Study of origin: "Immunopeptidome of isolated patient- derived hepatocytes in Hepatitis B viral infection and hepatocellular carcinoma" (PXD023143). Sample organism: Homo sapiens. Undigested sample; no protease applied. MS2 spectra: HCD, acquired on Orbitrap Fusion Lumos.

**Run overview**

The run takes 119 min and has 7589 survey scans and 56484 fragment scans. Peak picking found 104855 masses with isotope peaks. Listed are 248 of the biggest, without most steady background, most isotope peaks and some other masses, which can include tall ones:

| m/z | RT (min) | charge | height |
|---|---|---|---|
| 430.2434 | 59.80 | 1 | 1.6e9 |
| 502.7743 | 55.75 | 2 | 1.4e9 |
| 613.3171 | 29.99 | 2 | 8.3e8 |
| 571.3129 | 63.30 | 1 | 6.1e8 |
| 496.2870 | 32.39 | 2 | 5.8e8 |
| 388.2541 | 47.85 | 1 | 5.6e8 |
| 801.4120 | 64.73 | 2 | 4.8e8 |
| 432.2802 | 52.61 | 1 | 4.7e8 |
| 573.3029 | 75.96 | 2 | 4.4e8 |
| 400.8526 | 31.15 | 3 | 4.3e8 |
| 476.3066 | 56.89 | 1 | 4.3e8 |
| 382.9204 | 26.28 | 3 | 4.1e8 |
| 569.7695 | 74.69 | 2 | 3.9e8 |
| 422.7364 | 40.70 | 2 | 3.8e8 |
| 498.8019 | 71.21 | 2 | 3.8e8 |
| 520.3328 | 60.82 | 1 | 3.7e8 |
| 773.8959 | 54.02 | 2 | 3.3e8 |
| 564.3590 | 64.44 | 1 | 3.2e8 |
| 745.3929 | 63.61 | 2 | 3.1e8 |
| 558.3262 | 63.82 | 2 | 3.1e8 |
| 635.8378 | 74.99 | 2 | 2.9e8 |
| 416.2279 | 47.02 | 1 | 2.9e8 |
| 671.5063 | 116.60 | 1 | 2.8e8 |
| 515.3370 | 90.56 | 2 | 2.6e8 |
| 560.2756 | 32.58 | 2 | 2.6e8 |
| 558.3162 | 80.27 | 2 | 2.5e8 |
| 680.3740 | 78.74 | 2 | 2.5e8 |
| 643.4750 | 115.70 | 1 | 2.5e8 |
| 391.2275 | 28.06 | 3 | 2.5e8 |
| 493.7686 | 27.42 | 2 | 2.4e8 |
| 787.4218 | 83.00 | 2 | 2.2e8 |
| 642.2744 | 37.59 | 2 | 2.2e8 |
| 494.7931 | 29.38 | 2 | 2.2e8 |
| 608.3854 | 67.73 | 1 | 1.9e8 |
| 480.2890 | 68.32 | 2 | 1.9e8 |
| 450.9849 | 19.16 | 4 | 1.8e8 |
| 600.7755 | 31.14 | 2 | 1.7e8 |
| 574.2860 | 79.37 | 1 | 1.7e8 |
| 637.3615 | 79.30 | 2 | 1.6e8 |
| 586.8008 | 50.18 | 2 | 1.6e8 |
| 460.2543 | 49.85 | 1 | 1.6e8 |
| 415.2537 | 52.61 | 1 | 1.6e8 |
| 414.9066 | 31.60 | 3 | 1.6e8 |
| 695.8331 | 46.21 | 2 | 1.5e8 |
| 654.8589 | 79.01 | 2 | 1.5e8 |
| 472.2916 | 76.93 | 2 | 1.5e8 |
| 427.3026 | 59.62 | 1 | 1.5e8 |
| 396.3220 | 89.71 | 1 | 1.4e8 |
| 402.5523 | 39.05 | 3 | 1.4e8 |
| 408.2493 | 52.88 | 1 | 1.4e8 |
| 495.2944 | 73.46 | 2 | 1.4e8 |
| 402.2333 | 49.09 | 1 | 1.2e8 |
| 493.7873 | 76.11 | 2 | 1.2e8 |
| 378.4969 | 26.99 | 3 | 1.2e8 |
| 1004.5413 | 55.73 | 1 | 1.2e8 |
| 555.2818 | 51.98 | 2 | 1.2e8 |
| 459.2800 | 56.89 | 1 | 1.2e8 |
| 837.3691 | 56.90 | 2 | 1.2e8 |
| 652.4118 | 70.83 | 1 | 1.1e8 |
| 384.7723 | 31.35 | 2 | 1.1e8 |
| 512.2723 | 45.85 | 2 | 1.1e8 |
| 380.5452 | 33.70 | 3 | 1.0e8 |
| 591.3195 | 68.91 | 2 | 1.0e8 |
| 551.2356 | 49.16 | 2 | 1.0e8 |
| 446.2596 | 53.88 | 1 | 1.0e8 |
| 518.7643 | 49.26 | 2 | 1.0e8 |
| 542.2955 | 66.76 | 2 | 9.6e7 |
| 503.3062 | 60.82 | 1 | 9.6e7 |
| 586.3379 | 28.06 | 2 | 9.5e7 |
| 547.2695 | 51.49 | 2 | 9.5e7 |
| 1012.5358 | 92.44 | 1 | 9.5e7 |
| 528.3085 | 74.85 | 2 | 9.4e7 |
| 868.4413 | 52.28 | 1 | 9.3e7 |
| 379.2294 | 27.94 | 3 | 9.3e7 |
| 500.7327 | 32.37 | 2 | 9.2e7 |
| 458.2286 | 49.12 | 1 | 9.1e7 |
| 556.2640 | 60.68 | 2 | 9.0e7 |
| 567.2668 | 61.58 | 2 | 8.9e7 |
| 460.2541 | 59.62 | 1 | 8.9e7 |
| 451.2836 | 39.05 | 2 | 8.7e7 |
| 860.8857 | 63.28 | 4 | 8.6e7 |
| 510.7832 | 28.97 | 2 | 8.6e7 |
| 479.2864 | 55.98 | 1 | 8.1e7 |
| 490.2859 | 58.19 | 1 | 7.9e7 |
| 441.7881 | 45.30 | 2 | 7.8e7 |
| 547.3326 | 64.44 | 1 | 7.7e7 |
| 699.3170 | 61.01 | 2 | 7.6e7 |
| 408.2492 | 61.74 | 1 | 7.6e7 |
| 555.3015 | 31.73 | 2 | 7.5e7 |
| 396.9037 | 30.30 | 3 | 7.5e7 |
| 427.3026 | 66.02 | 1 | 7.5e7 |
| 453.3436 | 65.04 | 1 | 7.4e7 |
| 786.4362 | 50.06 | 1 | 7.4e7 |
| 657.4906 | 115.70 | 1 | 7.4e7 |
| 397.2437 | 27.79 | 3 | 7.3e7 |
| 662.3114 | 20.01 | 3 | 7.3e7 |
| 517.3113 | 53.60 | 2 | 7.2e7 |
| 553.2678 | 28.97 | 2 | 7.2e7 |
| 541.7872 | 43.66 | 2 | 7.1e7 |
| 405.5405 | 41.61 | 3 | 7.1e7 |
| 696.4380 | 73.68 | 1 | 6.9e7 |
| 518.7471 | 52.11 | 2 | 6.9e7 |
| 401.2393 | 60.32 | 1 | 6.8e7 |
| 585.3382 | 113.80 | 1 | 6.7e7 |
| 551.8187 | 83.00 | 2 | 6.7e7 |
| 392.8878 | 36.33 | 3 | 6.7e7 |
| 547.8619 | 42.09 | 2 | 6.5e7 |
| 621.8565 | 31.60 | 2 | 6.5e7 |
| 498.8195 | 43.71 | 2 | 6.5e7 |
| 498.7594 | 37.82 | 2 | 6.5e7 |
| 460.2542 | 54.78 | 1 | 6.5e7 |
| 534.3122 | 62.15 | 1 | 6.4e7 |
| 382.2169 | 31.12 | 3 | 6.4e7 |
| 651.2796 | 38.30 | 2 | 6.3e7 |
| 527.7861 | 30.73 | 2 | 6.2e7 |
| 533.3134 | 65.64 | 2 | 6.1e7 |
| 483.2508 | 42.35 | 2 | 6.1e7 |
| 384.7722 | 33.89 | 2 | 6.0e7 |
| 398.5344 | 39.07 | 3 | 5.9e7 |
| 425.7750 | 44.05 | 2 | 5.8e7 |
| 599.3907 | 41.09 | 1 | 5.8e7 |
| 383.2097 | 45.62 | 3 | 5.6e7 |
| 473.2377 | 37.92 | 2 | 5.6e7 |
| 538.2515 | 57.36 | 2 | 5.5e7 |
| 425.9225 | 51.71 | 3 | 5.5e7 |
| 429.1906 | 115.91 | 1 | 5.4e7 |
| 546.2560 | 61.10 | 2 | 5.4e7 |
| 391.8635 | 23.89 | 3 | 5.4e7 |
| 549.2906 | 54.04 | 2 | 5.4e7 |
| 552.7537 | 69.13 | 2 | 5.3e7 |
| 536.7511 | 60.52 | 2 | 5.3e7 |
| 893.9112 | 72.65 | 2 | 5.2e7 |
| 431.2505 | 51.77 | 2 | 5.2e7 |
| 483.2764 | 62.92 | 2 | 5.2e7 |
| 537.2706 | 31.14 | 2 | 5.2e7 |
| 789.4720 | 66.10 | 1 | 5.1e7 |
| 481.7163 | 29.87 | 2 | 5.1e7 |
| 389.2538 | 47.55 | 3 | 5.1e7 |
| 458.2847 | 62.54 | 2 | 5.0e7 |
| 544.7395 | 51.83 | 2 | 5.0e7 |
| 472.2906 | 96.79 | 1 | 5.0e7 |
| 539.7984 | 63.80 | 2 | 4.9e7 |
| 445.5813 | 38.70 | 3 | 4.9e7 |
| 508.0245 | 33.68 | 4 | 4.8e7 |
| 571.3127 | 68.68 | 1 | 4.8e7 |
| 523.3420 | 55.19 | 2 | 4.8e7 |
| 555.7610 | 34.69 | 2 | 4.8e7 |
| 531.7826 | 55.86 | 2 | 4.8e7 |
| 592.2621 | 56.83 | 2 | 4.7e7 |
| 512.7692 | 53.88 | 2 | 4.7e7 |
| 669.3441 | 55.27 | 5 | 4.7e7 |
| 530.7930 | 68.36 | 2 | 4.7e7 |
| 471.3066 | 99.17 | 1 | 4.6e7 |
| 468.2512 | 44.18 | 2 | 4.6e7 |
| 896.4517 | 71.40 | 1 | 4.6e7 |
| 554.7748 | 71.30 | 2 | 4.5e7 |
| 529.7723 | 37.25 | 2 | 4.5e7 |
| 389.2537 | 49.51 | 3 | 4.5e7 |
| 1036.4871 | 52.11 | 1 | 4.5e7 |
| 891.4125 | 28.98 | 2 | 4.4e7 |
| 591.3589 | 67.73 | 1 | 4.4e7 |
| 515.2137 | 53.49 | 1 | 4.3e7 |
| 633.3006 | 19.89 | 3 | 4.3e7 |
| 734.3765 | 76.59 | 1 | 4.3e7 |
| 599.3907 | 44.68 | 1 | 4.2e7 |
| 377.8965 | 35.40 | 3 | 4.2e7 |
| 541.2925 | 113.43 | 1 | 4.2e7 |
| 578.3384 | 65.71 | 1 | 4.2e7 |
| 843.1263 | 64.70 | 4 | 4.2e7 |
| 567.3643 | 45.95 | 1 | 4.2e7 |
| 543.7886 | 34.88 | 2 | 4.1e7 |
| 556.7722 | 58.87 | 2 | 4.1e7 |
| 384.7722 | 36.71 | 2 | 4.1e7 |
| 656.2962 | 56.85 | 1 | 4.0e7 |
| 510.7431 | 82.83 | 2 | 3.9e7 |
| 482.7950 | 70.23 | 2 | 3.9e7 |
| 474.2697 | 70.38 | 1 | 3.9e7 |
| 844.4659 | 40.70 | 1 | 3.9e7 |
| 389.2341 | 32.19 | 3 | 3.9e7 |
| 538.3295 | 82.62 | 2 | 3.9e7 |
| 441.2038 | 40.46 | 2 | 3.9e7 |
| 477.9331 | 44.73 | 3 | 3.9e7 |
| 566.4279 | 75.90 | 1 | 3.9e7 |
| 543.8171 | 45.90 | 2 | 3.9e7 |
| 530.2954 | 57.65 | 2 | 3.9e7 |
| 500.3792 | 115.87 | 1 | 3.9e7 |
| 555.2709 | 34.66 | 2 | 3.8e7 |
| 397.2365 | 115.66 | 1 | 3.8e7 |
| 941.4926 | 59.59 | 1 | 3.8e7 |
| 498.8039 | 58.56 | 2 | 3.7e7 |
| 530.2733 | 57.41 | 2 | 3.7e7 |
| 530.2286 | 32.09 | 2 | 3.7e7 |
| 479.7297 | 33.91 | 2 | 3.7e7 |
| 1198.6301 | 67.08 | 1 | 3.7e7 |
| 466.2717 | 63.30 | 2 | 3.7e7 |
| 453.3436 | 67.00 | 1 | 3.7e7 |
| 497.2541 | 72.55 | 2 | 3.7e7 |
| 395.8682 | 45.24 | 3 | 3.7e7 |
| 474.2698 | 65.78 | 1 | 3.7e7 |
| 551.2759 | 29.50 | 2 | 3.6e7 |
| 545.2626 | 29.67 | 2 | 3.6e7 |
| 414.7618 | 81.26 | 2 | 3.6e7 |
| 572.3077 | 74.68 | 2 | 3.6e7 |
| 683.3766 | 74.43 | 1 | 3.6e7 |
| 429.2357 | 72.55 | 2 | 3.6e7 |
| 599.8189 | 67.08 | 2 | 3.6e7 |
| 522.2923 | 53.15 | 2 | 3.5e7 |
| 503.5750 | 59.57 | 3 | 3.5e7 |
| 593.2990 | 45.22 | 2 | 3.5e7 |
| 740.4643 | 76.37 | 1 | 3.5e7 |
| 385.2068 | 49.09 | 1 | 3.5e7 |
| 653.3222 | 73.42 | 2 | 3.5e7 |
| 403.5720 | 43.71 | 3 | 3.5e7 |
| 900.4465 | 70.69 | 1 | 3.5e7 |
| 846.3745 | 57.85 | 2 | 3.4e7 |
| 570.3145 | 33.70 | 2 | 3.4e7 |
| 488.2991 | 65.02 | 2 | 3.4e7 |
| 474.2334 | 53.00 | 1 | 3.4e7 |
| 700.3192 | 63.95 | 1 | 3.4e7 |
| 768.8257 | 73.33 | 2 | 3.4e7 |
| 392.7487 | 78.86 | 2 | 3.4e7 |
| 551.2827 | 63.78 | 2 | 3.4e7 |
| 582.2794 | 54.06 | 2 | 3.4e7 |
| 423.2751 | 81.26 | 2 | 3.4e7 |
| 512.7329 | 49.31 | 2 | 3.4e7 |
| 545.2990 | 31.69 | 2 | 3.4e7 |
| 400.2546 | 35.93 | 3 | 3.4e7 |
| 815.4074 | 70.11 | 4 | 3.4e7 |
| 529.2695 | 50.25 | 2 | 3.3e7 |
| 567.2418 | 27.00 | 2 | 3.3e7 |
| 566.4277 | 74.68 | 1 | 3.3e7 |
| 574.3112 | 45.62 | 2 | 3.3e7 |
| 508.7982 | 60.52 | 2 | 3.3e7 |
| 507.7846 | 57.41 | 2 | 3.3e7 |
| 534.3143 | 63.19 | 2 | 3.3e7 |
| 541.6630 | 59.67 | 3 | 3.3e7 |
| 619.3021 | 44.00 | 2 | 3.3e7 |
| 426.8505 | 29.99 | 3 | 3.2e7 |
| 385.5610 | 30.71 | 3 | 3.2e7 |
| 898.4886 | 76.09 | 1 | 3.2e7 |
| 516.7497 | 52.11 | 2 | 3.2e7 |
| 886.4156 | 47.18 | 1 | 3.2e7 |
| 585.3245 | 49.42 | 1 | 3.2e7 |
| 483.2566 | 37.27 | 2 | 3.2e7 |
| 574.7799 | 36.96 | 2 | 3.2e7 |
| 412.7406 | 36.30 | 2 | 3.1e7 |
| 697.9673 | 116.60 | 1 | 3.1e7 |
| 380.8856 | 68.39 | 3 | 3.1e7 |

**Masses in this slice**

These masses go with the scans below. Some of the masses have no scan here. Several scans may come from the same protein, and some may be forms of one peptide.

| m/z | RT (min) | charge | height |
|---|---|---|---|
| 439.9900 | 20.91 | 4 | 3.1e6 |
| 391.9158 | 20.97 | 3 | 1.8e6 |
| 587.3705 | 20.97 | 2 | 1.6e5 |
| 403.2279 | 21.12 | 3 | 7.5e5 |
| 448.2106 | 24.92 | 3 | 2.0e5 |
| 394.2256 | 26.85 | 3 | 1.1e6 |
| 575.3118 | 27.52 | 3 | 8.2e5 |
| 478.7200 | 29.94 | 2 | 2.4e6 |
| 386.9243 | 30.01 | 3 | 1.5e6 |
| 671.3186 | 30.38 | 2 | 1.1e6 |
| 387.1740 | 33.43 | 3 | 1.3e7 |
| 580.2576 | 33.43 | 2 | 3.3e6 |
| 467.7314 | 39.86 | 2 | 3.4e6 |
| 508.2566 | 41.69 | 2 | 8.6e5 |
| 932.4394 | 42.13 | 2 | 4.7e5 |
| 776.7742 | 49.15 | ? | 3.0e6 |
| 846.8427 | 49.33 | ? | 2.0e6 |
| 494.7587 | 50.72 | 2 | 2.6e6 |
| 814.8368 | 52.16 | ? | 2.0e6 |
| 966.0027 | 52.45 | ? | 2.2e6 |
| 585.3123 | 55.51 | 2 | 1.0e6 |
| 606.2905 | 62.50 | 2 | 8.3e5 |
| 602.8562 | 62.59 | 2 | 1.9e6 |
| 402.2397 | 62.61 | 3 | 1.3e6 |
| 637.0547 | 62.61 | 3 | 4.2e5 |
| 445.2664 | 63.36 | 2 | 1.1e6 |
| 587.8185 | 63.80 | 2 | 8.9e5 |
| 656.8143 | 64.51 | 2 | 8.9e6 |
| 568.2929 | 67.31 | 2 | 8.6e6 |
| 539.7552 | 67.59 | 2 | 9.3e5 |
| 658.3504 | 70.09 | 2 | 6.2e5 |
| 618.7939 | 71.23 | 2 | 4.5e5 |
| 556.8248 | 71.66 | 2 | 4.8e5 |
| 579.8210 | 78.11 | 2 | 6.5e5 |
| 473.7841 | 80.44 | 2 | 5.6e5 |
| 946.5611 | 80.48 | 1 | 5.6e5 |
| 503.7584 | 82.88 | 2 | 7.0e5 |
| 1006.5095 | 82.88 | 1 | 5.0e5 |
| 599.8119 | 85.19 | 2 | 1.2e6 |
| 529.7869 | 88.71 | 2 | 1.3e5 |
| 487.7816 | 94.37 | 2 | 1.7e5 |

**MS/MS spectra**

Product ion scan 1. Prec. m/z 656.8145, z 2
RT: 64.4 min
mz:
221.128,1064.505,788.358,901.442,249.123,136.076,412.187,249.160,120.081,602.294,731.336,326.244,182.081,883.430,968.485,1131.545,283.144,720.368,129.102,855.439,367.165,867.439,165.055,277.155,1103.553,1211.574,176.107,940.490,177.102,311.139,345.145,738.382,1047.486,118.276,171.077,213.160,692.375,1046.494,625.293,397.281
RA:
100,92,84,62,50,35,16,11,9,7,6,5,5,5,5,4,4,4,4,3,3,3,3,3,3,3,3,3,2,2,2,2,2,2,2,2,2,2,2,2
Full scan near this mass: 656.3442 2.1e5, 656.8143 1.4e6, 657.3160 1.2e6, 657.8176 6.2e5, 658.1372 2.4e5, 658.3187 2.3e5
Fragment assignments: {"182.081": "y1", "345.145": "y2", "602.294": "y4", "731.336": "y5", "788.358": "y6", "901.442": "y7", "1064.505": "y8", "1211.574": "y9", "249.123": "b2", "412.187": "b3", "867.439": "b7", "968.485": "b8", "1131.545": "b9", "883.430": "y7-H2O", "1046.494": "y8-H2O", "1047.486": "y8-NH3", "221.128": "a2", "940.490": "a8", "1103.553": "a9", "249.160": "int(YL-CO)", "277.155": "int(YL)", "283.144": "int(FY-CO)", "311.139": "int(FY)", "120.081": "immonium F", "136.076": "immonium Y"}
Best match: TFYLGERTYY (99%)

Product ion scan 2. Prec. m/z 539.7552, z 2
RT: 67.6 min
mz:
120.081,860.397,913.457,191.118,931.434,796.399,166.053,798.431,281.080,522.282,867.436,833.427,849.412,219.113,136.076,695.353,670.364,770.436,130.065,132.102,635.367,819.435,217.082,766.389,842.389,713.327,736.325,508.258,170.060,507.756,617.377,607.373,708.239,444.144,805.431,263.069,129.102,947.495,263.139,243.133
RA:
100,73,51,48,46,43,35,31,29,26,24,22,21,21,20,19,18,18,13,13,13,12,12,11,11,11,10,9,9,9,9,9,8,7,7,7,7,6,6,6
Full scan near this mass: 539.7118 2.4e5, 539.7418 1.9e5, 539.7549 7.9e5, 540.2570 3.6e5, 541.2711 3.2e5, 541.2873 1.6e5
Fragment assignments: {"166.053": "y1", "281.080": "y2", "444.144": "y3", "713.327": "y5", "860.397": "y6", "931.434": "y7", "219.113": "b2", "522.282": "b4", "635.367": "b5", "798.431": "b6", "913.457": "b7", "217.082": "y2-CH4SO", "263.069": "y2-H2O", "796.399": "y6-CH4SO", "842.389": "y6-H2O", "867.436": "y7-CH4SO", "191.118": "a2", "607.373": "a5", "770.436": "a6", "507.756": "precursor-CH4SO 2+", "120.081": "immonium F", "136.076": "immonium Y", "508.258": "precursor-CH4SO 2+ 13C"}
Best match: FAFRIYDM[Oxidation] (99%)

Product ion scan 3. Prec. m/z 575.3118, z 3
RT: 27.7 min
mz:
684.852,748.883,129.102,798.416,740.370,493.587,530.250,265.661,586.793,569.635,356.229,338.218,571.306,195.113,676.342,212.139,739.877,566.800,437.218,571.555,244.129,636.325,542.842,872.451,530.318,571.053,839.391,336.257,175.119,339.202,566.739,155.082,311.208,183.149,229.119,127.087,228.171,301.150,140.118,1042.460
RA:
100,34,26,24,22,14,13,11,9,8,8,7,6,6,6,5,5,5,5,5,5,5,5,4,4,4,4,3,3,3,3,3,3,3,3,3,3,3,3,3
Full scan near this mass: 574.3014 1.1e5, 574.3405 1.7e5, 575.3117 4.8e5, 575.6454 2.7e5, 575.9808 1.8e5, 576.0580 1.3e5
Fragment assignments: {"175.119": "y1", "530.318": "y4", "265.661": "y4 2+", "437.218": "y8 2+", "530.250": "y10 2+", "586.793": "y11 2+", "636.325": "y12 2+", "684.852": "y13 2+", "748.883": "y14 2+", "798.416": "y15 2+", "228.171": "b2", "356.229": "b3", "1042.460": "y10-NH3", "676.342": "y13-NH3 2+", "739.877": "y14-H2O 2+", "740.370": "y14-NH3 2+", "338.218": "b3-H2O", "339.202": "b3-NH3", "569.635": "precursor-NH3 3+"}
Best match: KVQPVIGENGGDARQR (99%)

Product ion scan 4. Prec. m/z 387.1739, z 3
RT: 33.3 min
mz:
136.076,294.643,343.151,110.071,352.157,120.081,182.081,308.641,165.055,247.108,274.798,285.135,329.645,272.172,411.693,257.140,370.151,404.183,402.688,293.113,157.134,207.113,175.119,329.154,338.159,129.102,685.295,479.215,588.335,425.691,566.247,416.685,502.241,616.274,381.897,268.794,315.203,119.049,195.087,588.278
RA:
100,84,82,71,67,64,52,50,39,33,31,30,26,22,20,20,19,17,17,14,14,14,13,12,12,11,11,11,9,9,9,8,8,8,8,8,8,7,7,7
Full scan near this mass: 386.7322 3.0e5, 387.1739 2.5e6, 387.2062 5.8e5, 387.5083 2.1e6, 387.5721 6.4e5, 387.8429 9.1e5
Fragment assignments: {"182.081": "y1", "285.135": "b2", "479.215": "b4", "616.274": "b5", "308.641": "b5 2+", "352.157": "b6 2+", "425.691": "b7 2+", "293.113": "y2-NH3", "404.183": "b3-H2O", "685.295": "b6-H2O", "343.151": "b6-H2O 2+", "416.685": "b7-H2O 2+", "257.140": "a2", "588.278": "a5", "195.087": "int(HG)", "110.071": "immonium H", "120.081": "immonium F", "136.076": "immonium Y"}
Best match: HFHGHSFQY (99%)

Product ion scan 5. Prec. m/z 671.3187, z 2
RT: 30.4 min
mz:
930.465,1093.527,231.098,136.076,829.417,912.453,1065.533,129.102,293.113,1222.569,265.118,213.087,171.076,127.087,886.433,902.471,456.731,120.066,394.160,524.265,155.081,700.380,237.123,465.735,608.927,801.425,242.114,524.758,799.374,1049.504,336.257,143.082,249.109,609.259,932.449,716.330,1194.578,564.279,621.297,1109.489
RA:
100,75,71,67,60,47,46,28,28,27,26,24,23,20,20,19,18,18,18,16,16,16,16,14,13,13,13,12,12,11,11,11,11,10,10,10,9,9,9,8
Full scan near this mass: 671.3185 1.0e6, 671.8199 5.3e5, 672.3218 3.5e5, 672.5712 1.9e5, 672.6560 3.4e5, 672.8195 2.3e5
Fragment assignments: {"120.066": "y1", "249.109": "y2", "700.380": "b6", "829.417": "b7", "930.465": "b8", "465.735": "b8 2+", "1093.527": "b9", "1222.569": "b10", "231.098": "y2-H2O", "394.160": "y3-H2O", "912.453": "b8-H2O", "456.731": "b8-H2O 2+", "801.425": "a7", "902.471": "a8", "1065.533": "a9", "1194.578": "a10", "237.123": "int(TY-CO)", "265.118": "int(TY)", "293.113": "int(YE)", "136.076": "immonium Y"}
Best match: LSTRNQETYET (95%)

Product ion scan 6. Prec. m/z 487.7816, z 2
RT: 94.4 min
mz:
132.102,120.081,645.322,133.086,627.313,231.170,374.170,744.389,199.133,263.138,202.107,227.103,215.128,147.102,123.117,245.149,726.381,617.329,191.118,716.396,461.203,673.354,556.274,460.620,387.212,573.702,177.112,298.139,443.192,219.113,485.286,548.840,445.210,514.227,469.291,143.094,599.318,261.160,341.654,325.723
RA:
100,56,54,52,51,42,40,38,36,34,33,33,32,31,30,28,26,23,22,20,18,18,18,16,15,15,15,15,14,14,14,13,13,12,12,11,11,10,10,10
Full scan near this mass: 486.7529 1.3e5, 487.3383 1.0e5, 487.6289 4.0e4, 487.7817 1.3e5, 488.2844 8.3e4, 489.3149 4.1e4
Fragment assignments: {"132.102": "y1", "231.170": "y2", "298.139": "b3", "445.210": "b4", "645.322": "b6", "744.389": "b7", "514.227": "b5-H2O", "627.313": "b6-H2O", "726.381": "b7-H2O", "617.329": "a6", "716.396": "a7", "374.170": "int(PEF)", "461.203": "int(PEFS)", "673.354": "int(PEFSIV)", "120.081": "immonium F"}
Best match: APEFSIVVL (95%)

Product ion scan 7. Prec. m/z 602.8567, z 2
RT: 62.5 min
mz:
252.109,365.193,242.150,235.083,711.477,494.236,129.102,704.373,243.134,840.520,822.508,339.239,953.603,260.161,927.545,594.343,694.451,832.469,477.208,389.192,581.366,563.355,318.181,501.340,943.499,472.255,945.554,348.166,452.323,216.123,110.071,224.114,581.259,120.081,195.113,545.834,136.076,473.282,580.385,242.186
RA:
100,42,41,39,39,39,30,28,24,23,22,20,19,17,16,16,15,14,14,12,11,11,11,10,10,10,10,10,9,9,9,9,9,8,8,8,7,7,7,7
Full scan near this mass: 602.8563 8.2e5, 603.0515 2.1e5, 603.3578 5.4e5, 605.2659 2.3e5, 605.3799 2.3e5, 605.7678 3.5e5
Fragment assignments: {"260.161": "y2", "501.340": "y4", "711.477": "y6", "840.520": "y7", "953.603": "y8", "545.834": "y9 2+", "252.109": "b2", "365.193": "b3", "494.236": "b4", "704.373": "b6", "832.469": "b7", "945.554": "b8", "473.282": "b8 2+", "242.150": "y2-H2O", "243.134": "y2-NH3", "694.451": "y6-NH3", "822.508": "y7-H2O", "235.083": "b2-NH3", "348.166": "b3-NH3", "477.208": "b4-NH3", "927.545": "b8-H2O", "224.114": "a2", "594.343": "precursor-NH3 2+", "242.186": "int(LK)", "339.239": "int(PLK)", "452.323": "int(PLKI)", "580.385": "int(PLKIQ)", "110.071": "immonium H"}
Best match: NHIEPLKIQL (99%)

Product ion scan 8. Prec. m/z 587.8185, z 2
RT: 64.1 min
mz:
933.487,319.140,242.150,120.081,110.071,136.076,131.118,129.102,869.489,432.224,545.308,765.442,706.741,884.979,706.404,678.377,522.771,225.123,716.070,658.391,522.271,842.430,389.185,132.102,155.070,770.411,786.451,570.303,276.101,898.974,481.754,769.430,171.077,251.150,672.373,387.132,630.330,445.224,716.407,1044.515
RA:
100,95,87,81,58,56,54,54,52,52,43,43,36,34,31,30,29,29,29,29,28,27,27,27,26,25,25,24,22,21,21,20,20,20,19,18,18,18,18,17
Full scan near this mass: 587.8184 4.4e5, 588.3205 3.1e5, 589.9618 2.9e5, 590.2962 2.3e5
Fragment assignments: {"319.140": "y2", "432.224": "y3", "545.308": "y4", "658.391": "y5", "786.451": "y6", "933.487": "y7", "242.150": "b2", "389.185": "b3", "630.330": "b5", "769.430": "y6-NH3", "869.489": "y7-CH4SO", "1044.515": "y8-NH3", "225.123": "b2-NH3", "251.150": "int(LH)", "276.101": "int(QM[Oxidation])", "110.071": "immonium H", "136.076": "immonium Y"}
Best match: LQM[Oxidation]QLILHY (99%)

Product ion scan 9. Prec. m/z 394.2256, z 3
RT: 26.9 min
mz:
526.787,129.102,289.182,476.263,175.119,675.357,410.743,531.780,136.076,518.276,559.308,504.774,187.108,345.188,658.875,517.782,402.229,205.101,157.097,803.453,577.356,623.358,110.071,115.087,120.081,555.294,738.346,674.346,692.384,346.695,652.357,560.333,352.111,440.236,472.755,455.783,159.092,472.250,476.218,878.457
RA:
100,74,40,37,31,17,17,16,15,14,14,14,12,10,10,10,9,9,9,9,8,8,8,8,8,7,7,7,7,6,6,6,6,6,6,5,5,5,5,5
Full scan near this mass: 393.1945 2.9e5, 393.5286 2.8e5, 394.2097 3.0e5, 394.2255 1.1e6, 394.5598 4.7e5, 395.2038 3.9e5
Fragment assignments: {"175.119": "y1", "577.356": "y4", "289.182": "y4 2+", "692.384": "y5", "346.695": "y5 2+", "410.743": "y6 2+", "476.263": "y7 2+", "526.787": "y8 2+", "560.333": "y4-NH3", "675.357": "y5-NH3", "803.453": "y6-NH3", "402.229": "y6-NH3 2+", "517.782": "y8-H2O 2+", "518.276": "y8-NH3 2+", "476.218": "int(TMKD)", "120.081": "immonium F"}
Best match: KTMKDFVRR (99%)

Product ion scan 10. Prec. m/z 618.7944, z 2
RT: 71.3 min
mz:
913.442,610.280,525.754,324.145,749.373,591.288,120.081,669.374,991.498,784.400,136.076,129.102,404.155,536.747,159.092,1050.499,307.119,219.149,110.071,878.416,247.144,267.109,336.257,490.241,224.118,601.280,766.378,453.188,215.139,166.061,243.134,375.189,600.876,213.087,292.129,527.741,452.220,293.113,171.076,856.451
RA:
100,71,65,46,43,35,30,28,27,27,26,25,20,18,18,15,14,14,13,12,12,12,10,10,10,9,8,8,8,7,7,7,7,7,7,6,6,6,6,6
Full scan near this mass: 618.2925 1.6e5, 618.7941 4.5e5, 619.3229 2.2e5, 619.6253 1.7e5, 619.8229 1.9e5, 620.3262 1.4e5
Fragment assignments: {"669.374": "y5", "784.400": "y6", "913.442": "y7", "1050.499": "y8", "525.754": "y8 2+", "324.145": "b2", "453.188": "b3", "527.741": "b8-NH3 2+", "610.280": "precursor-NH3 2+", "267.109": "int(HE)", "110.071": "immonium H", "120.081": "immonium F", "159.092": "immonium W"}
Best match: WHEDSLFRF (99%)

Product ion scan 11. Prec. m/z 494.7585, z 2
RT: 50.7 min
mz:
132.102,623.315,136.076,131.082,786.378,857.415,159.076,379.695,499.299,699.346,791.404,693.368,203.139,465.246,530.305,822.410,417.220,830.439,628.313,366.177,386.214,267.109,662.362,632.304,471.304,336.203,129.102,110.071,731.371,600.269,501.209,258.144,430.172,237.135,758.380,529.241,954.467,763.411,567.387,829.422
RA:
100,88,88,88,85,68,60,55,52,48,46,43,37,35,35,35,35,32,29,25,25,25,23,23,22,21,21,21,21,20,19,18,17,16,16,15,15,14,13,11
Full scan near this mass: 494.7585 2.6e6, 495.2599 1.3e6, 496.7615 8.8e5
Fragment assignments: {"132.102": "y1", "203.139": "y2", "632.304": "y5", "731.371": "y6", "830.439": "y7", "159.076": "b2", "258.144": "b3", "623.315": "b6", "786.378": "b7", "857.415": "b8", "131.082": "a2", "758.380": "a7", "829.422": "a8", "237.135": "int(VH)", "267.109": "int(HE)", "336.203": "int(VVH)", "366.177": "int(VHE)", "430.172": "int(HEY)", "465.246": "int(VVHE)", "501.209": "int(HEYA)", "529.241": "int(VHEY)", "110.071": "immonium H", "136.076": "immonium Y"}
Best match: SAVVHEYAL (99%)

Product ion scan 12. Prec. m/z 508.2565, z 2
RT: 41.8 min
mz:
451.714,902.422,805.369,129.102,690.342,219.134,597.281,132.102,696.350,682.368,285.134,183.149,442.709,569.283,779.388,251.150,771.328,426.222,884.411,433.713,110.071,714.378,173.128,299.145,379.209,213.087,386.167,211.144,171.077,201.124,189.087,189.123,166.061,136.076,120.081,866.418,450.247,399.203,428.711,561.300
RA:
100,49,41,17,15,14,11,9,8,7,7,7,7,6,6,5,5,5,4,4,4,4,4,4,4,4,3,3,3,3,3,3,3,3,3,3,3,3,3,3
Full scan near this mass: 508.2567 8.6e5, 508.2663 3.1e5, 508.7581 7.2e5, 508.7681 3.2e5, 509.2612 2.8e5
Fragment assignments: {"132.102": "y1", "189.123": "y2", "561.300": "y5", "690.342": "y6", "805.369": "y7", "902.422": "y8", "451.714": "y8 2+", "211.144": "b2", "884.411": "b8", "442.709": "b8 2+", "183.149": "a2", "213.087": "int(PD)"}
Best match: LPDERESGL (99%)

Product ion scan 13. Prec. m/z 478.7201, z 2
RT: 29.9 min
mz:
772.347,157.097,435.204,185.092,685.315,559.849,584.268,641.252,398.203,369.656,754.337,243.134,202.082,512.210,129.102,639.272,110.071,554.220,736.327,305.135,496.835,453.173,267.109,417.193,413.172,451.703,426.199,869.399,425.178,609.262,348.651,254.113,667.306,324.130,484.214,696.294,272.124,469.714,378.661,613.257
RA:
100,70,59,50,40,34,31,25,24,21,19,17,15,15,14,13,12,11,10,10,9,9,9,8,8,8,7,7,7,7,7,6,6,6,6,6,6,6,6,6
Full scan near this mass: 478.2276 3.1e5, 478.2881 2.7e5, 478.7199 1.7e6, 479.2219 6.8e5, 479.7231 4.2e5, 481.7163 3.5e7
Fragment assignments: {"398.203": "y3", "584.268": "y5", "685.315": "y6", "772.347": "y7", "869.399": "y8", "435.204": "y8 2+", "185.092": "b2", "272.124": "b3", "696.294": "b7", "348.651": "b7 2+", "413.172": "b8 2+", "243.134": "y2-H2O", "667.306": "y6-H2O", "754.337": "y7-H2O", "426.199": "y8-H2O 2+", "254.113": "b3-H2O", "157.097": "a2", "469.714": "precursor-H2O 2+", "267.109": "int(EH)", "324.130": "int(GEH)", "425.178": "int(TGEH)", "453.173": "int(GEHE)", "609.262": "int(PSTGEH)", "110.071": "immonium H"}
Best match: SPSTGEHEL (99%)

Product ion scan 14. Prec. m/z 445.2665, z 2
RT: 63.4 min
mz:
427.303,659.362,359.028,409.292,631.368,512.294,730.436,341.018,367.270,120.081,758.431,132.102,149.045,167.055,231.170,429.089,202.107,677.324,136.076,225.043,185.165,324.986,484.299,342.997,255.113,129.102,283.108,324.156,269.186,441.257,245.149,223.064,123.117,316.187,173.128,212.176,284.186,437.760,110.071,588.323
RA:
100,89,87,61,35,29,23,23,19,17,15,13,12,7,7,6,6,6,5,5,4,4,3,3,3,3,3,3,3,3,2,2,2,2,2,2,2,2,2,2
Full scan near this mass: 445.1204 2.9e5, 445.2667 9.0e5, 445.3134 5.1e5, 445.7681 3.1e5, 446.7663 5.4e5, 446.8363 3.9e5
Fragment assignments: {"132.102": "y1", "231.170": "y2", "441.257": "b5", "512.294": "b6", "659.362": "b7", "758.431": "b8", "484.299": "a6", "631.368": "a7", "730.436": "a8", "120.081": "immonium F"}
Best match: ARAAAAFVL (85%)

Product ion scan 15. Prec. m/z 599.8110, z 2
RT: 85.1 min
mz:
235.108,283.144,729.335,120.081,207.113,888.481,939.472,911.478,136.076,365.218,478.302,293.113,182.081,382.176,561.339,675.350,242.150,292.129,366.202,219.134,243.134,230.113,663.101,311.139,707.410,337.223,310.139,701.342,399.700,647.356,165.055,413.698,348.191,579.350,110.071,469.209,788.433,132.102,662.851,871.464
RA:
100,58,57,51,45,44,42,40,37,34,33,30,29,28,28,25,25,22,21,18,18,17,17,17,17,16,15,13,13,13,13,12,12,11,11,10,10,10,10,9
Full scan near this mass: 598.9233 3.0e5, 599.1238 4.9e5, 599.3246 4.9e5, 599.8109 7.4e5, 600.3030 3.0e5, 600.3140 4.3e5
Fragment assignments: {"182.081": "y1", "310.139": "y2", "888.481": "y8", "311.139": "b2", "675.350": "b6", "788.433": "b7", "292.129": "y2-H2O", "293.113": "y2-NH3", "871.464": "b8-H2O", "283.144": "a2", "647.356": "a6", "365.218": "int(PPGI)", "478.302": "int(PPGIL)", "579.350": "int(PPGILT)", "120.081": "immonium F", "136.076": "immonium Y"}
Best match: YFPPGILTQY (99%)

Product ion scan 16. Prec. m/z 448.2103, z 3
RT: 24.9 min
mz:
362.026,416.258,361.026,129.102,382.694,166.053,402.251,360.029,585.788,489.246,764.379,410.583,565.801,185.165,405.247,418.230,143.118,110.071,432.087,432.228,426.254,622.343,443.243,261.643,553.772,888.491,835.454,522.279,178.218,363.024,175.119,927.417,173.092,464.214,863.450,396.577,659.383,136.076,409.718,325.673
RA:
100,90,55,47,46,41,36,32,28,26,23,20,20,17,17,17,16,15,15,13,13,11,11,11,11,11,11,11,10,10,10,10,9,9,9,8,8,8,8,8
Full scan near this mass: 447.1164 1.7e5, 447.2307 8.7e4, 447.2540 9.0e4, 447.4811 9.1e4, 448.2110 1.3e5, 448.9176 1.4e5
Fragment assignments: {"166.053": "y1", "522.279": "b4", "261.643": "b4 2+", "325.673": "b5 2+", "764.379": "b6", "382.694": "b6 2+", "863.450": "b7", "432.228": "b7 2+", "489.246": "b8 2+", "553.772": "b9 2+", "173.092": "y2-CH4SO", "835.454": "a7", "110.071": "immonium H"}
Best match: HRLDQNVNEAM[Oxidation] (99%)

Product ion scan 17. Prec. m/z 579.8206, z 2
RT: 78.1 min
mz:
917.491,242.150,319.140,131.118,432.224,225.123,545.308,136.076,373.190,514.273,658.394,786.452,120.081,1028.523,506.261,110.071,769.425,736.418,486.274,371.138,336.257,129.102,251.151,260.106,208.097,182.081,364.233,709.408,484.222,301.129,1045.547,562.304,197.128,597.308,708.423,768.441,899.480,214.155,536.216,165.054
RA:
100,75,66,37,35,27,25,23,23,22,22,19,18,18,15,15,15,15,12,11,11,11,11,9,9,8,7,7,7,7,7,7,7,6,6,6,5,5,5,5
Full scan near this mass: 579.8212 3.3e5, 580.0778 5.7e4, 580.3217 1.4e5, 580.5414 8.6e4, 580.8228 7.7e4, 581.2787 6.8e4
Against scan 8, the neutral mass is about 16.00 Da lighter. Shared peaks include scan 8's b2, y2, y3, y4, y5 and y6. Moved by the same mass: that scan's b3 to 373.190, y7 to 917.491.
Fragment assignments: {"182.081": "y1", "319.140": "y2", "432.224": "y3", "545.308": "y4", "658.394": "y5", "786.452": "y6", "917.491": "y7", "1045.547": "y8", "242.150": "b2", "373.190": "b3", "301.129": "y2-H2O", "769.425": "y6-NH3", "1028.523": "y8-NH3", "225.123": "b2-NH3", "484.222": "b4-NH3", "597.308": "b5-NH3", "709.408": "b6-H2O", "214.155": "a2", "251.151": "int(LH)", "260.106": "int(QM)", "364.233": "int(ILH)", "486.274": "int(MQLI)", "110.071": "immonium H", "136.076": "immonium Y"}
Best match: LQMQLILHY (99%)

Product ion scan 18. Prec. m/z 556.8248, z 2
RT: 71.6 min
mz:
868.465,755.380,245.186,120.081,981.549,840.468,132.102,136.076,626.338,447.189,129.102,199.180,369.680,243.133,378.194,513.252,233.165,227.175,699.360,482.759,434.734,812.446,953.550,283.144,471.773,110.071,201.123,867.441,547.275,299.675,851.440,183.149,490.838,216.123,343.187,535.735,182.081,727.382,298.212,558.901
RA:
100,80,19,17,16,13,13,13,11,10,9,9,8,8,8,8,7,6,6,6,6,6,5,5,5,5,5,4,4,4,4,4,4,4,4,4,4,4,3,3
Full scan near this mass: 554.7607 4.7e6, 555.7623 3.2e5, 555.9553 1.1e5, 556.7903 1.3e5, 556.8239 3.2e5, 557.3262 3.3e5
Fragment assignments: {"132.102": "y1", "245.186": "y2", "513.252": "b4", "626.338": "b5", "755.380": "b6", "378.194": "b6 2+", "868.465": "b7", "434.734": "b7 2+", "981.549": "b8", "227.175": "y2-H2O", "369.680": "b6-NH3 2+", "851.440": "b7-NH3", "727.382": "a6", "840.468": "a7", "953.550": "a8", "243.133": "int(LE)"}
Best match: NRQNLELLL (99%)

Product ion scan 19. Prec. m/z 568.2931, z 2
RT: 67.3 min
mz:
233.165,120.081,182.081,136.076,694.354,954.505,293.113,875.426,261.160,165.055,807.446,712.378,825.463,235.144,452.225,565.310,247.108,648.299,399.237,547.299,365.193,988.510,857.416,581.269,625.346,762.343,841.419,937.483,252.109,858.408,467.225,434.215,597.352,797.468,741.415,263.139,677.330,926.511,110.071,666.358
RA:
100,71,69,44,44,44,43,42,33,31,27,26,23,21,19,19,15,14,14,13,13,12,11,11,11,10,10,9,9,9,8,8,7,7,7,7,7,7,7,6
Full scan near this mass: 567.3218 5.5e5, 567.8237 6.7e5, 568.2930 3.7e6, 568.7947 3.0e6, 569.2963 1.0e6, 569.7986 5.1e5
Fragment assignments: {"182.081": "y1", "648.299": "y5", "762.343": "y6", "875.426": "y7", "988.510": "y8", "261.160": "b2", "625.346": "b5", "712.378": "b6", "825.463": "b7", "954.505": "b8", "293.113": "y2-H2O", "857.416": "y7-H2O", "858.408": "y7-NH3", "807.446": "b7-H2O", "937.483": "b8-NH3", "233.165": "a2", "597.352": "a5", "797.468": "a7", "926.511": "a8", "252.109": "int(NH)", "365.193": "int(LNH)", "452.225": "int(LNHS)", "467.225": "int(HSLE)", "110.071": "immonium H", "120.081": "immonium F", "136.076": "immonium Y"}
Best match: FLLNHSLEY (99%)

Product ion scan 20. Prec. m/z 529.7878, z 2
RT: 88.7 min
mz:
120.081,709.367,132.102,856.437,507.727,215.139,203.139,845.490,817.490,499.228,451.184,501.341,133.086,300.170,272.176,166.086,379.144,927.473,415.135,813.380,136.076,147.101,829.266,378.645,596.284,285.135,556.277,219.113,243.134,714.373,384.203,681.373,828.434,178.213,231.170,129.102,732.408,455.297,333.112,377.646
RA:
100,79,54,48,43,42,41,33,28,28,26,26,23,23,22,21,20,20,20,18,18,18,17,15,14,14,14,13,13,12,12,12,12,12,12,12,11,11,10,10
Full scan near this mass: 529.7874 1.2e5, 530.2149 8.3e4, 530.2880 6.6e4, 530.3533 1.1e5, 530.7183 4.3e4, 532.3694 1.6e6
Fragment assignments: {"132.102": "y1", "203.139": "y2", "285.135": "b2", "384.203": "b3", "499.228": "b4", "596.284": "b5", "709.367": "b6", "856.437": "b7", "927.473": "b8", "681.373": "a6", "828.434": "a7", "219.113": "int(FA)", "120.081": "immonium F"}
Best match: FHVDPLFAL (99%)

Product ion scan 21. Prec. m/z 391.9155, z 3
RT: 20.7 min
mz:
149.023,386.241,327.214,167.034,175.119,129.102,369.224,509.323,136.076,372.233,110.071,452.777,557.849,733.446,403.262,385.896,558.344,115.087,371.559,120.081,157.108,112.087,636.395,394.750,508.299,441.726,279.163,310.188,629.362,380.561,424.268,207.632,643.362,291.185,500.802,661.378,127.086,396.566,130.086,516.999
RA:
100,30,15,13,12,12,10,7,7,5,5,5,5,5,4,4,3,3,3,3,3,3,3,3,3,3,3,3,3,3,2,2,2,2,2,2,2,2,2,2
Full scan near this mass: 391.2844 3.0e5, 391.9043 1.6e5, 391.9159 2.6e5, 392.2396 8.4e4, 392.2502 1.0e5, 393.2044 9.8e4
Fragment assignments: {"175.119": "y1", "369.224": "y3", "452.777": "y8 2+", "509.323": "y9 2+", "327.214": "b3", "424.268": "b4", "403.262": "b7 2+", "157.108": "y1-H2O", "508.299": "y4-NH3", "636.395": "y5-NH3", "733.446": "y6-NH3", "500.802": "y9-NH3 2+", "127.086": "b2-NH3 2+", "310.188": "b3-NH3", "394.750": "b7-NH3 2+", "386.241": "precursor-NH3 3+", "112.087": "immonium R-NH3"}
Best match: RLGPPKRPPR (99%)

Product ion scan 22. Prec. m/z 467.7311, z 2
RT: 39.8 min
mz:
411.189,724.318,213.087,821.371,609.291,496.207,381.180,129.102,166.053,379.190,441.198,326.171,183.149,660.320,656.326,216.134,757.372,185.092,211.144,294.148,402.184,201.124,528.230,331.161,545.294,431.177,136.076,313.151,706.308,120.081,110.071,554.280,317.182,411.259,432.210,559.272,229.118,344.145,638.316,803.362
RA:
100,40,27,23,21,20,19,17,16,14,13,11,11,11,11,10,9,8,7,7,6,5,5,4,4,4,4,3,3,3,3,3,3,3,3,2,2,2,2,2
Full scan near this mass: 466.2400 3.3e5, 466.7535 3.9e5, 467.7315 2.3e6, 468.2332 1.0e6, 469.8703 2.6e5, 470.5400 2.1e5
Fragment assignments: {"166.053": "y1", "294.148": "y2", "381.180": "y3", "496.207": "y4", "609.291": "y5", "724.318": "y6", "821.371": "y7", "411.189": "y7 2+", "211.144": "b2", "326.171": "b3", "554.280": "b5", "317.182": "y3-CH4SO", "432.210": "y4-CH4SO", "545.294": "y5-CH4SO", "660.320": "y6-CH4SO", "706.308": "y6-H2O", "757.372": "y7-CH4SO", "803.362": "y7-H2O", "379.190": "y7-CH4SO 2+", "402.184": "y7-H2O 2+", "183.149": "a2", "185.092": "int(PD-CO)", "201.124": "int(DI-CO)", "213.087": "int(PD)", "216.134": "int(SK)", "229.118": "int(DI)", "313.151": "int(DSK-H2O)", "331.161": "int(DSK)", "344.145": "int(DID)", "431.177": "int(DIDS)", "441.198": "int(PDID)", "528.230": "int(PDIDS)", "656.326": "int(PDIDSK)"}
Best match: LPDIDSKM[Oxidation] (99%)

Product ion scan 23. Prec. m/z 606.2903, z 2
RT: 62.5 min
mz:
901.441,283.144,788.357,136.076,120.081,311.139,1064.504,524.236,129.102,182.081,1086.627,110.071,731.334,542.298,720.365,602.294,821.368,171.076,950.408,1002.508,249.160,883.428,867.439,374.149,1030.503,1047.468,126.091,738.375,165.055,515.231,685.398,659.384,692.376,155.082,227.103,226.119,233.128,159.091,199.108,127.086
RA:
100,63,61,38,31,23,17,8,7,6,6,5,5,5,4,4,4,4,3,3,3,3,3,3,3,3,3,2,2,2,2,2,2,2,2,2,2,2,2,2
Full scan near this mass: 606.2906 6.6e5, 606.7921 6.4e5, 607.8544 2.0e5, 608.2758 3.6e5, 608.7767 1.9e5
Against scan 1, the neutral mass is about 101.05 Da lighter. Shared peaks include that scan's y1, y4, y5, y6, y7 and y8. Shifted by that mass: scan 1's b3 to 311.139 (b2 here), b8 to 867.439 (b7 here), b9 to 1030.503 (b8 here).
Fragment assignments: {"182.081": "y1", "602.294": "y4", "731.334": "y5", "788.357": "y6", "901.441": "y7", "1064.504": "y8", "311.139": "b2", "867.439": "b7", "1030.503": "b8", "883.428": "y7-H2O", "283.144": "a2", "1002.508": "a8", "120.081": "immonium F", "136.076": "immonium Y"}
Best match: FYLGERTYY (99%)

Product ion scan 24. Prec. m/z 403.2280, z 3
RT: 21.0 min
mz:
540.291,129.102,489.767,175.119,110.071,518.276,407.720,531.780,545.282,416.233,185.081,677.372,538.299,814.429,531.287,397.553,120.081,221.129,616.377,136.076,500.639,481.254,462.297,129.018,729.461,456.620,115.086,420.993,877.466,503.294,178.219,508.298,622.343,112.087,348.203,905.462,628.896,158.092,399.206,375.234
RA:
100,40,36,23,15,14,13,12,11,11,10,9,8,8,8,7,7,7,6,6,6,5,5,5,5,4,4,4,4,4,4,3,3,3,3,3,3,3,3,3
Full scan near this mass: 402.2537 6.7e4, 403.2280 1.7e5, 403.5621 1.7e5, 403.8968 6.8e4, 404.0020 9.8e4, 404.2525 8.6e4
Fragment assignments: {"175.119": "y1", "375.234": "y3", "538.299": "y4", "416.233": "y6 2+", "489.767": "y7 2+", "540.291": "y8 2+", "158.092": "y1-NH3", "677.372": "y5-NH3", "814.429": "y6-NH3", "407.720": "y6-NH3 2+", "481.254": "y7-NH3 2+", "531.287": "y8-H2O 2+", "531.780": "y8-NH3 2+", "397.553": "precursor-NH3 3+", "110.071": "immonium H", "112.087": "immonium R-NH3", "120.081": "immonium F", "136.076": "immonium Y"}
Best match: KTFHRYTVR (99%)

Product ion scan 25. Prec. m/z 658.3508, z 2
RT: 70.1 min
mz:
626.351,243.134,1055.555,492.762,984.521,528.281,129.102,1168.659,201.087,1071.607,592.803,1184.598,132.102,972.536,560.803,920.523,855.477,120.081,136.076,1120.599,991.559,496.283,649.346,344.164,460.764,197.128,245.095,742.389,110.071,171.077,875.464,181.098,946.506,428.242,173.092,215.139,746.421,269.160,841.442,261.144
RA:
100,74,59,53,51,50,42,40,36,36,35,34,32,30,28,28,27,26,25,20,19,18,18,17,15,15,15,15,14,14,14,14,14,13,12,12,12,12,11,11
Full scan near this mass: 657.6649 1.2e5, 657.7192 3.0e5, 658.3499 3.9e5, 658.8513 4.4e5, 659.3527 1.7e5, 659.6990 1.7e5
Fragment assignments: {"132.102": "y1", "261.144": "y2", "972.536": "y8", "1071.607": "y9", "1168.659": "y10", "245.095": "b2", "344.164": "b3", "742.389": "b6", "855.477": "b7", "428.242": "b7 2+", "984.521": "b8", "492.762": "b8 2+", "1055.555": "b9", "528.281": "b9 2+", "1184.598": "b10", "592.803": "b10 2+", "243.134": "y2-H2O", "181.098": "b2-CH4SO", "920.523": "b8-CH4SO", "991.559": "b9-CH4SO", "1120.599": "b10-CH4SO", "626.351": "precursor-CH4SO 2+", "649.346": "precursor-H2O 2+", "173.092": "int(EA-CO)", "197.128": "int(PV)", "201.087": "int(EA)"}
Best match: M[Oxidation]PVERILEAEL (99%)

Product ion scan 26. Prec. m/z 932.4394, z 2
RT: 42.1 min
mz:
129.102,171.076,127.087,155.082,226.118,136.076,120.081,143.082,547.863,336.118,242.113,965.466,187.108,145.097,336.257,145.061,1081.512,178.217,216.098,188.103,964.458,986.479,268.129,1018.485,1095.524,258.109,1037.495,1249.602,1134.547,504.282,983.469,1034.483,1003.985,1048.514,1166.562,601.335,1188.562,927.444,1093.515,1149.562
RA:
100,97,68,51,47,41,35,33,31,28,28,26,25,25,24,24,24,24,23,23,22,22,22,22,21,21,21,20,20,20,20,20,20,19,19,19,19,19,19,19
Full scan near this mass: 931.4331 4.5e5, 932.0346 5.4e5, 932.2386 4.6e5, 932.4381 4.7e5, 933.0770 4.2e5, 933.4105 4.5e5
Fragment assignments: no assignments
Best match: unassigned

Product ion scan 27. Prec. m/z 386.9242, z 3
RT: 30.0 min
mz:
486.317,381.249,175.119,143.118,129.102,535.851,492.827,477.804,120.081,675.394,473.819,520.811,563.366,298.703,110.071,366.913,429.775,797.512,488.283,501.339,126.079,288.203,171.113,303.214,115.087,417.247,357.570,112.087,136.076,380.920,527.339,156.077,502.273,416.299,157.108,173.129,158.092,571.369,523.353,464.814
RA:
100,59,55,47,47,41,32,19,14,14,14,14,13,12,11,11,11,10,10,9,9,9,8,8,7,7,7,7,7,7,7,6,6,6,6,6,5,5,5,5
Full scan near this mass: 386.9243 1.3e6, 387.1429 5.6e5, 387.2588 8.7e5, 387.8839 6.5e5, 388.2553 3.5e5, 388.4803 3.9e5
Fragment assignments: {"175.119": "y1", "303.214": "y2", "416.299": "y3", "563.366": "y4", "171.113": "b2", "298.703": "b5 2+", "492.827": "b8 2+", "157.108": "y1-H2O", "158.092": "y1-NH3", "429.775": "y6-NH3 2+", "486.317": "y7-NH3 2+", "535.851": "y8-NH3 2+", "143.118": "a2", "380.920": "precursor-H2O 3+", "381.249": "precursor-NH3 3+", "112.087": "immonium R-NH3", "120.081": "immonium F"}
Best match: AVLRRFIKR (99%)

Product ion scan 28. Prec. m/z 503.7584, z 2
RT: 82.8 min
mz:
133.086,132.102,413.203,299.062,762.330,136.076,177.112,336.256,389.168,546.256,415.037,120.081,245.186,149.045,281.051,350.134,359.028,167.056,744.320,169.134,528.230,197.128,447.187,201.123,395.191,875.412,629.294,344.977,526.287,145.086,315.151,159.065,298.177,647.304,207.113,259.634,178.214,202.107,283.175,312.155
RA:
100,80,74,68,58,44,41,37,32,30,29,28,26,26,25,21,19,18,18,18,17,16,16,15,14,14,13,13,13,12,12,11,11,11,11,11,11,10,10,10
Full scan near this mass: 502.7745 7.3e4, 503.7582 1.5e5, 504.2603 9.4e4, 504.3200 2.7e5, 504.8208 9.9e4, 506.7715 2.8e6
Fragment assignments: {"132.102": "y1", "245.186": "y2", "350.134": "b3", "447.187": "b4", "546.256": "b5", "647.304": "b6", "762.330": "b7", "875.412": "b8", "629.294": "b6-H2O", "744.320": "b7-H2O", "207.113": "a2", "298.177": "int(PVT)", "312.155": "int(DPV)", "413.203": "int(DPVT)", "526.287": "int(PVTDL)", "136.076": "immonium Y"}
Best match: YADPVTDLL (99%)

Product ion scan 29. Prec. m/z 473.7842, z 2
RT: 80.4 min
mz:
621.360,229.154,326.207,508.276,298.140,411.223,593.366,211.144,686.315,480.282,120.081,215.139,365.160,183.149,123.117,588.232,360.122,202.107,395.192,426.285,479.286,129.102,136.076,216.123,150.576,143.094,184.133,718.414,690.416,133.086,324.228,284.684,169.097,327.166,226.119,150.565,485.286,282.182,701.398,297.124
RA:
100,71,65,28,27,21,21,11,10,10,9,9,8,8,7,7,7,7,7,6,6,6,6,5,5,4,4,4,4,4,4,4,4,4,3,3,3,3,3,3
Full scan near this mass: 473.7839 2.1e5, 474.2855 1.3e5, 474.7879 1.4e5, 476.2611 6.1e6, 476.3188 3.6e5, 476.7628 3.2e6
Fragment assignments: {"229.154": "y2", "326.207": "y3", "211.144": "b2", "282.182": "b3", "411.223": "b4", "508.276": "b5", "621.360": "b6", "718.414": "b7", "183.149": "a2", "480.282": "a5", "593.366": "a6", "690.416": "a7", "169.097": "int(PA)", "298.140": "int(PAE)", "395.192": "int(PAEP)"}
Best match: LPAEPLPPL (90%); alternatively PALPELPLP (5%)

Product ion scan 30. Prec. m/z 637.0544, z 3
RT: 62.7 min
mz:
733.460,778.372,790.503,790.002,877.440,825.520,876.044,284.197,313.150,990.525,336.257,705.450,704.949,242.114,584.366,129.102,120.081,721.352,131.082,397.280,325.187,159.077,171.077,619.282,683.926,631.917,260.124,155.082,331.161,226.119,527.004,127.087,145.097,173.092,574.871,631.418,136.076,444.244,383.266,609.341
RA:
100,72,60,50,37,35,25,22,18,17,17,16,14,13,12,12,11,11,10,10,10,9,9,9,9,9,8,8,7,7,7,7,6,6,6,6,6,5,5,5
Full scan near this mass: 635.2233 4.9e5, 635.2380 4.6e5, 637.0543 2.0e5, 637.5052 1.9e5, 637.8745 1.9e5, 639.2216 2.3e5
Fragment assignments: {"574.871": "y10 2+", "631.418": "y11 2+", "704.949": "y12 2+", "733.460": "y13 2+", "790.002": "y14 2+", "825.520": "y15 2+", "876.044": "y16 2+", "584.366": "y16 3+", "159.077": "b2", "260.124": "b3", "331.161": "b4", "444.244": "b5", "242.114": "b3-H2O", "313.150": "b4-H2O", "131.082": "a2", "145.097": "int(AT-CO)", "155.082": "int(AT-H2O)", "173.092": "int(AT)", "284.197": "int(GLL)", "383.266": "int(GLLV)", "120.081": "immonium F", "631.917": "y11 2+ 13C", "705.450": "y12 2+ 13C", "790.503": "y14 2+ 13C"}
Best match: SATALGFLAHKRGLLVRV (90%)

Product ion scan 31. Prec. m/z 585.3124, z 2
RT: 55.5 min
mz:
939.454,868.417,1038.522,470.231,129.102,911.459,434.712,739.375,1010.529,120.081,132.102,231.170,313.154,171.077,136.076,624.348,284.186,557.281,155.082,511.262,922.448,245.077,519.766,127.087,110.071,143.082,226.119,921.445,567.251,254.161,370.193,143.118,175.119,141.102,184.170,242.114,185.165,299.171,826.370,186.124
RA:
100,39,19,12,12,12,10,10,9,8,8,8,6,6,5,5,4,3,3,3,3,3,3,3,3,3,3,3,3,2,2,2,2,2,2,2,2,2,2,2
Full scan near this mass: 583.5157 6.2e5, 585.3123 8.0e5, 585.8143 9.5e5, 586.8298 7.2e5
Fragment assignments: {"132.102": "y1", "231.170": "y2", "254.161": "b2", "511.262": "b4", "624.348": "b5", "739.375": "b6", "370.193": "b6 2+", "868.417": "b7", "434.712": "b7 2+", "939.454": "b8", "470.231": "b8 2+", "1038.522": "b9", "519.766": "b9 2+", "921.445": "b8-H2O", "911.459": "a8", "1010.529": "a9", "226.119": "int(PQ)", "245.077": "int(DE)", "922.448": "b8-H2O 13C"}
Best match: RPQELDEAVL (99%)

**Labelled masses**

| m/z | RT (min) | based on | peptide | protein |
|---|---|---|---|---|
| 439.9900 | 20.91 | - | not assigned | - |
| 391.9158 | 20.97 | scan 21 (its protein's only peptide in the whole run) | RLGPPKRPPR | MRPS12 (rests on one peptide) |
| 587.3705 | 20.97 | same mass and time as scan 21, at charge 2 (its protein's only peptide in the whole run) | RLGPPKRPPR | MRPS12 (rests on one peptide) |
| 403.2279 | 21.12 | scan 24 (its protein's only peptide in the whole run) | KTFHRYTVR | ANKZF1 (rests on one peptide) |
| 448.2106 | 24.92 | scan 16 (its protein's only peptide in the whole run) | HRLDQNVNEAM[Oxidation] | KCT2 (or a close relative) (rests on one peptide) |
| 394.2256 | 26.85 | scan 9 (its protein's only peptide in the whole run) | KTMKDFVRR | TECPR1 (rests on one peptide) |
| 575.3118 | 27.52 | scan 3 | KVQPVIGENGGDARQR | OSBP |
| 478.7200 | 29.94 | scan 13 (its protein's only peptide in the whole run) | SPSTGEHEL | CCR1 (rests on one peptide) |
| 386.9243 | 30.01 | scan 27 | AVLRRFIKR | SPAST |
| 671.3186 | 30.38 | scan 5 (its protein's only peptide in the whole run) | LSTRNQETYET | FCER1G (rests on one peptide) |
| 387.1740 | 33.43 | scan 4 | HFHGHSFQY | CP |
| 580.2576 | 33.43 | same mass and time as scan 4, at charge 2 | HFHGHSFQY | CP |
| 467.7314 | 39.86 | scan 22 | LPDIDSKM[Oxidation] | UNC93B1 |
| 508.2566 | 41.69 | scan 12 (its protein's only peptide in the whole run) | LPDERESGL | KHDC4 (rests on one peptide) |
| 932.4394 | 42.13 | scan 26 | not assigned | - |
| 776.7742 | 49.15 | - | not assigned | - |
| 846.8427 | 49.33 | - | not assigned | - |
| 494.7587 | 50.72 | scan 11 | SAVVHEYAL | SOAT1 |
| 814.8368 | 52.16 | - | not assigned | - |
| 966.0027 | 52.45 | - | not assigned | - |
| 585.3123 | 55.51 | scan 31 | RPQELDEAVL | SPAST |
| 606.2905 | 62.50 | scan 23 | FYLGERTYY | CP |
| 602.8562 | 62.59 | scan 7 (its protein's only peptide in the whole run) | NHIEPLKIQL | TYMS (rests on one peptide) |
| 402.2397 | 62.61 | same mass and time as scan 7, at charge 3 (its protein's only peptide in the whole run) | NHIEPLKIQL | TYMS (rests on one peptide) |
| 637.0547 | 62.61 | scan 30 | SATALGFLAHKRGLLVRV | MAOB |
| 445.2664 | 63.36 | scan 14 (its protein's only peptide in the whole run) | ARAAAAFVL | RANBP6 (rests on one peptide) |
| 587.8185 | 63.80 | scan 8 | LQM[Oxidation]QLILHY | UNC93B1 |
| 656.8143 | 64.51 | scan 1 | TFYLGERTYY | CP |
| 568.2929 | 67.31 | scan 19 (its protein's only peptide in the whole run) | FLLNHSLEY | ICMT (rests on one peptide) |
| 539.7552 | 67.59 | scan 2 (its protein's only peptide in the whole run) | FAFRIYDM[Oxidation] | PPP3R1 (rests on one peptide) |
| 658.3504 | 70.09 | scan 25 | M[Oxidation]PVERILEAEL | RXRA (or a close relative) |
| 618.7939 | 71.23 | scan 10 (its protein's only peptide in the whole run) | WHEDSLFRF | CYP8B1 (rests on one peptide) |
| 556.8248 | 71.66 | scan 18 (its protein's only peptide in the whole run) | NRQNLELLL | ANKRD52 (rests on one peptide) |
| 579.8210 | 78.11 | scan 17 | LQMQLILHY | UNC93B1 |
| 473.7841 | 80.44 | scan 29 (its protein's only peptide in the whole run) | LPAEPLPPL | EXOC3L4 (rests on one peptide) |
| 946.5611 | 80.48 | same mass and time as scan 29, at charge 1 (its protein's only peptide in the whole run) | LPAEPLPPL | EXOC3L4 (rests on one peptide) |
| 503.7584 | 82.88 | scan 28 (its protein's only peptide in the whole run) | YADPVTDLL | CTDSP2 (rests on one peptide) |
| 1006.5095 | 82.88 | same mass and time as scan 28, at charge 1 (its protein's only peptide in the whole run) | YADPVTDLL | CTDSP2 (rests on one peptide) |
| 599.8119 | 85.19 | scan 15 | YFPPGILTQY | MAOB |
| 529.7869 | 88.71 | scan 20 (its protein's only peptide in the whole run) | FHVDPLFAL | SLC35A2 (rests on one peptide) |
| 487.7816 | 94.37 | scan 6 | APEFSIVVL | GOT1 |

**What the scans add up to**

- Scans 1, 4 and 23: 3 peptides of Ceruloplasmin (CP, P00450). These scans cover residues 726-735 and 997-1005 of its 1065 residues.
- Scans 8, 17 and 22: 2 peptides of Protein unc-93 homolog B1 (UNC93B1, Q9H1C4). These scans cover residues 82-90 and 104-111 of its 597 residues.
- Scans 15 and 30: 2 peptides of Amine oxidase [flavin-containing] B (MAOB, P27338). These scans cover residues 401-410 and 503-520 of its 520 residues.
- Scans 27 and 31: 2 peptides of Spastin (SPAST, Q9UBP0). These scans cover residues 488-503 of its 616 residues.